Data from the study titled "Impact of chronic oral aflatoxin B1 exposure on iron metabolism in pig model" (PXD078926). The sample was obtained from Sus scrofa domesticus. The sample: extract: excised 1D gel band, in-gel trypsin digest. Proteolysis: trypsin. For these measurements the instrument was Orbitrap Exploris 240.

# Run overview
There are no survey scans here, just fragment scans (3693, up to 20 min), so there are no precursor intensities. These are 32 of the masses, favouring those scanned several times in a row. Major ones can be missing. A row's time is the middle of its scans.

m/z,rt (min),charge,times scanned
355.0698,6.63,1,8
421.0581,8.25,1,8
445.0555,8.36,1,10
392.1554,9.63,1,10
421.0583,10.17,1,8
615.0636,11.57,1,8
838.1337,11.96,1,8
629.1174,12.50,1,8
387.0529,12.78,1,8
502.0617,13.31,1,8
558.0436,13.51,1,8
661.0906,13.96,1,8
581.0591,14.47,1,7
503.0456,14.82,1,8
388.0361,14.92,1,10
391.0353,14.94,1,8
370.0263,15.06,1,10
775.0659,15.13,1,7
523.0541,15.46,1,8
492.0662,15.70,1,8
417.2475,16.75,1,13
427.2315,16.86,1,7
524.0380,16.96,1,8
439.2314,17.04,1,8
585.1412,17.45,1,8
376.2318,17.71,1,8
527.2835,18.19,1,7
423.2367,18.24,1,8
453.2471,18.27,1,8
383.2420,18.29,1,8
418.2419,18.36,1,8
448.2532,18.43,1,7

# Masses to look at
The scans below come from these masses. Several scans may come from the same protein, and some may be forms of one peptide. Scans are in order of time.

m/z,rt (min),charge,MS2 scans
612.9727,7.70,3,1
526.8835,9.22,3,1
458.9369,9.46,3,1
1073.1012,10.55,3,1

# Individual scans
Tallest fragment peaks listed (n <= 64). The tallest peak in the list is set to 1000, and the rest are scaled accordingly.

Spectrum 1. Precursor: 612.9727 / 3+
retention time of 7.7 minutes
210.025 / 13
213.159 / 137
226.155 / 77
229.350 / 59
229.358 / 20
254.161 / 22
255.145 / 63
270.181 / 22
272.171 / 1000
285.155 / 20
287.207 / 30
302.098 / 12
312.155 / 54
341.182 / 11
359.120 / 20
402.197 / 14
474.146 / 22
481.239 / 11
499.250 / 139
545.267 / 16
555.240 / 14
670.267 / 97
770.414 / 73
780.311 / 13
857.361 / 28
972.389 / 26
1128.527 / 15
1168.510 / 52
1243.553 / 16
Identified fragments: 272.171: y2 +PR, 545.267: y5 +SAD, 770.414: y7 +PK, 1128.527: y11, 1243.553: y12 +D, 213.159: b2 +LV, 270.181: b3 +G, 254.161: y2-H2O, 255.145: y2-NH3, 226.155: internal-PK, 285.155: internal-VGQ, 302.098: internal-GED, 312.155: internal-PVD, 341.182: internal-DPK, 359.120: internal-DGGE, 402.197: internal-KSAD, 499.250: internal-PKSAD, 555.240: internal-PVDGGE
Peptide: LVGQPVDGGEDPKSADPR
Confidence in the match: probable
Also possible: none found

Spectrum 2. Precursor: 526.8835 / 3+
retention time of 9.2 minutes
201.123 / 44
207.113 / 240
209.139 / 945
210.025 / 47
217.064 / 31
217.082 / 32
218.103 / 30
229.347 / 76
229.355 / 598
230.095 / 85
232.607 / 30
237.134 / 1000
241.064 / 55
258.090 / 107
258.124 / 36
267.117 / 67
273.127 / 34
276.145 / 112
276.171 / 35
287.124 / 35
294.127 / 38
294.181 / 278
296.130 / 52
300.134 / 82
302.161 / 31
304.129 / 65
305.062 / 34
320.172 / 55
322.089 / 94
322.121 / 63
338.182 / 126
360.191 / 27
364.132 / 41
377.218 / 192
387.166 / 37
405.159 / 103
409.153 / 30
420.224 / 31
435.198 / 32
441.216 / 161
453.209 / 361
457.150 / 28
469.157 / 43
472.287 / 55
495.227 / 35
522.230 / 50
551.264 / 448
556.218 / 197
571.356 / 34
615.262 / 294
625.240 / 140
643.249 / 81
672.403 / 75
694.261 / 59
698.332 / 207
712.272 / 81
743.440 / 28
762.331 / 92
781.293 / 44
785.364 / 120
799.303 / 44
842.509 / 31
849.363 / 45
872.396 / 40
Identified fragments: 615.262: y5, 762.331: y6 +F, 849.363: y7 +S, 237.134: b2 +HV, 338.182: b3 +T, 453.209: b4 +D, 556.218: b5 +C, 643.249: b6 +S, 495.227: y4-NH3, 320.172: b3-H2O, 435.198: b4-H2O, 218.103: b4-H2O(2+), 625.240: b6-H2O, 712.272: b7-H2O, 799.303: b8-H2O, 209.139: a2, 201.123: internal-VT, 217.082: internal-TD, 276.171: internal-FK, 469.157: internal-SFCM
Peptide: HVTDCSSSFCMFKS
Confidence in the match: probable
Also possible: none found

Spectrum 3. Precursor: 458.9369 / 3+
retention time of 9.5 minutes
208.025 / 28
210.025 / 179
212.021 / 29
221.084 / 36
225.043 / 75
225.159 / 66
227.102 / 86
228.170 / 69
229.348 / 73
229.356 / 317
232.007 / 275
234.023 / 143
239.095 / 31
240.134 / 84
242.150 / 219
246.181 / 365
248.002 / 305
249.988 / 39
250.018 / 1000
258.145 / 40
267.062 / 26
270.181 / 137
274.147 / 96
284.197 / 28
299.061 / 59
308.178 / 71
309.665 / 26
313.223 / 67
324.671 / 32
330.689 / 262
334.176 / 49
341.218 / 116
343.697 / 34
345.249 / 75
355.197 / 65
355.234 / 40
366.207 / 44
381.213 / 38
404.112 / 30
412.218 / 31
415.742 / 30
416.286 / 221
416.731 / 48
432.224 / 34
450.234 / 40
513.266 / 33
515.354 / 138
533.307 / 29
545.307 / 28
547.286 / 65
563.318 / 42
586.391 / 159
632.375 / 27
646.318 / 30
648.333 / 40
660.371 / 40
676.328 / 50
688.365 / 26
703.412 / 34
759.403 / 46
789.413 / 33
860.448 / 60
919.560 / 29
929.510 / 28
Identified fragments: 246.181: y2 +VK, 345.249: y3 +V, 416.286: y4 +A, 515.354: y5 +V, 586.391: y6 +A, 919.560: y9 +GYL, 513.266: b5, 676.328: b6 +Y, 789.413: b7 +L, 860.448: b8 +A, 228.170: y2-H2O, 648.333: a6
Peptide: TPEKGYLAVAVVK
Confidence in the match: confident
Also possible: none found

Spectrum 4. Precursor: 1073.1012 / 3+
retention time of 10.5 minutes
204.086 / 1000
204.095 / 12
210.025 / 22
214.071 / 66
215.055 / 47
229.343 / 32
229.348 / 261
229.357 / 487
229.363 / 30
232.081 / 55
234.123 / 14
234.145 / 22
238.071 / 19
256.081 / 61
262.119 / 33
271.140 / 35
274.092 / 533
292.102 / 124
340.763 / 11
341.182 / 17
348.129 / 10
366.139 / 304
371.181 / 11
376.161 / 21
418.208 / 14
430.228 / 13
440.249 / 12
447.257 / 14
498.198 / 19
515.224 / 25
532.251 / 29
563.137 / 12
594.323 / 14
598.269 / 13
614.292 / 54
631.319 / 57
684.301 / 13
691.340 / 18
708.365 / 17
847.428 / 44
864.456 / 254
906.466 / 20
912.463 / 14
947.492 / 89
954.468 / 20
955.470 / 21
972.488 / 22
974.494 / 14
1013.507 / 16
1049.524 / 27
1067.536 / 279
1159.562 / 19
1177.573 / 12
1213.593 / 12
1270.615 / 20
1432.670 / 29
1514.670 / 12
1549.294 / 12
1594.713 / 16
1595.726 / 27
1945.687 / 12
Identified fragments: 234.145: y2 +SK, 447.257: y4 +NV, 594.323: y5 +F, 708.365: y6 +N, 271.140: b3 +GVN, 418.208: b4 +F, 532.251: b5 +N, 631.319: b6 +V, 430.228: y4-NH3, 691.340: y6-NH3, 515.224: b5-NH3, 614.292: b6-NH3, 204.086: HexNAc oxonium, 274.092: NeuAc-H2O oxonium, 292.102: NeuAc oxonium, 366.139: HexHexNAc oxonium, 864.456: Y0, 1067.536: Y1, 1213.593: Y1+Fuc, 1270.615: Y2, 1432.670: Y3, 1594.713: Y4, 234.123: internal-NF-CO, 262.119: internal-NF, 376.161: internal-NFN, 1595.726: Y4 M+1
Peptide: GVNFN(HexNAc4Hex5Fuc1NeuAc2)VSK as its M+2 isotope
Confidence in the match: probable
Also possible: none found

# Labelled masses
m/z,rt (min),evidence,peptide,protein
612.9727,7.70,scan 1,LVGQPVDGGEDPKSADPR,SERPIND1
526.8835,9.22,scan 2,HVTDCSSSFCMFKS,TF
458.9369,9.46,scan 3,TPEKGYLAVAVVK,TF
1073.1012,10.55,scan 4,GVNFN(HexNAc4Hex5Fuc1NeuAc2)VSK as its M+2 isotope,Kallikrein B1 (A0A8D1EK82)

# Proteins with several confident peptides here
- Scans 2 and 3: 2 peptides of Serotransferrin (TF, P09571). These scans cover residues 426-438 and 620-633 of its 696 residues.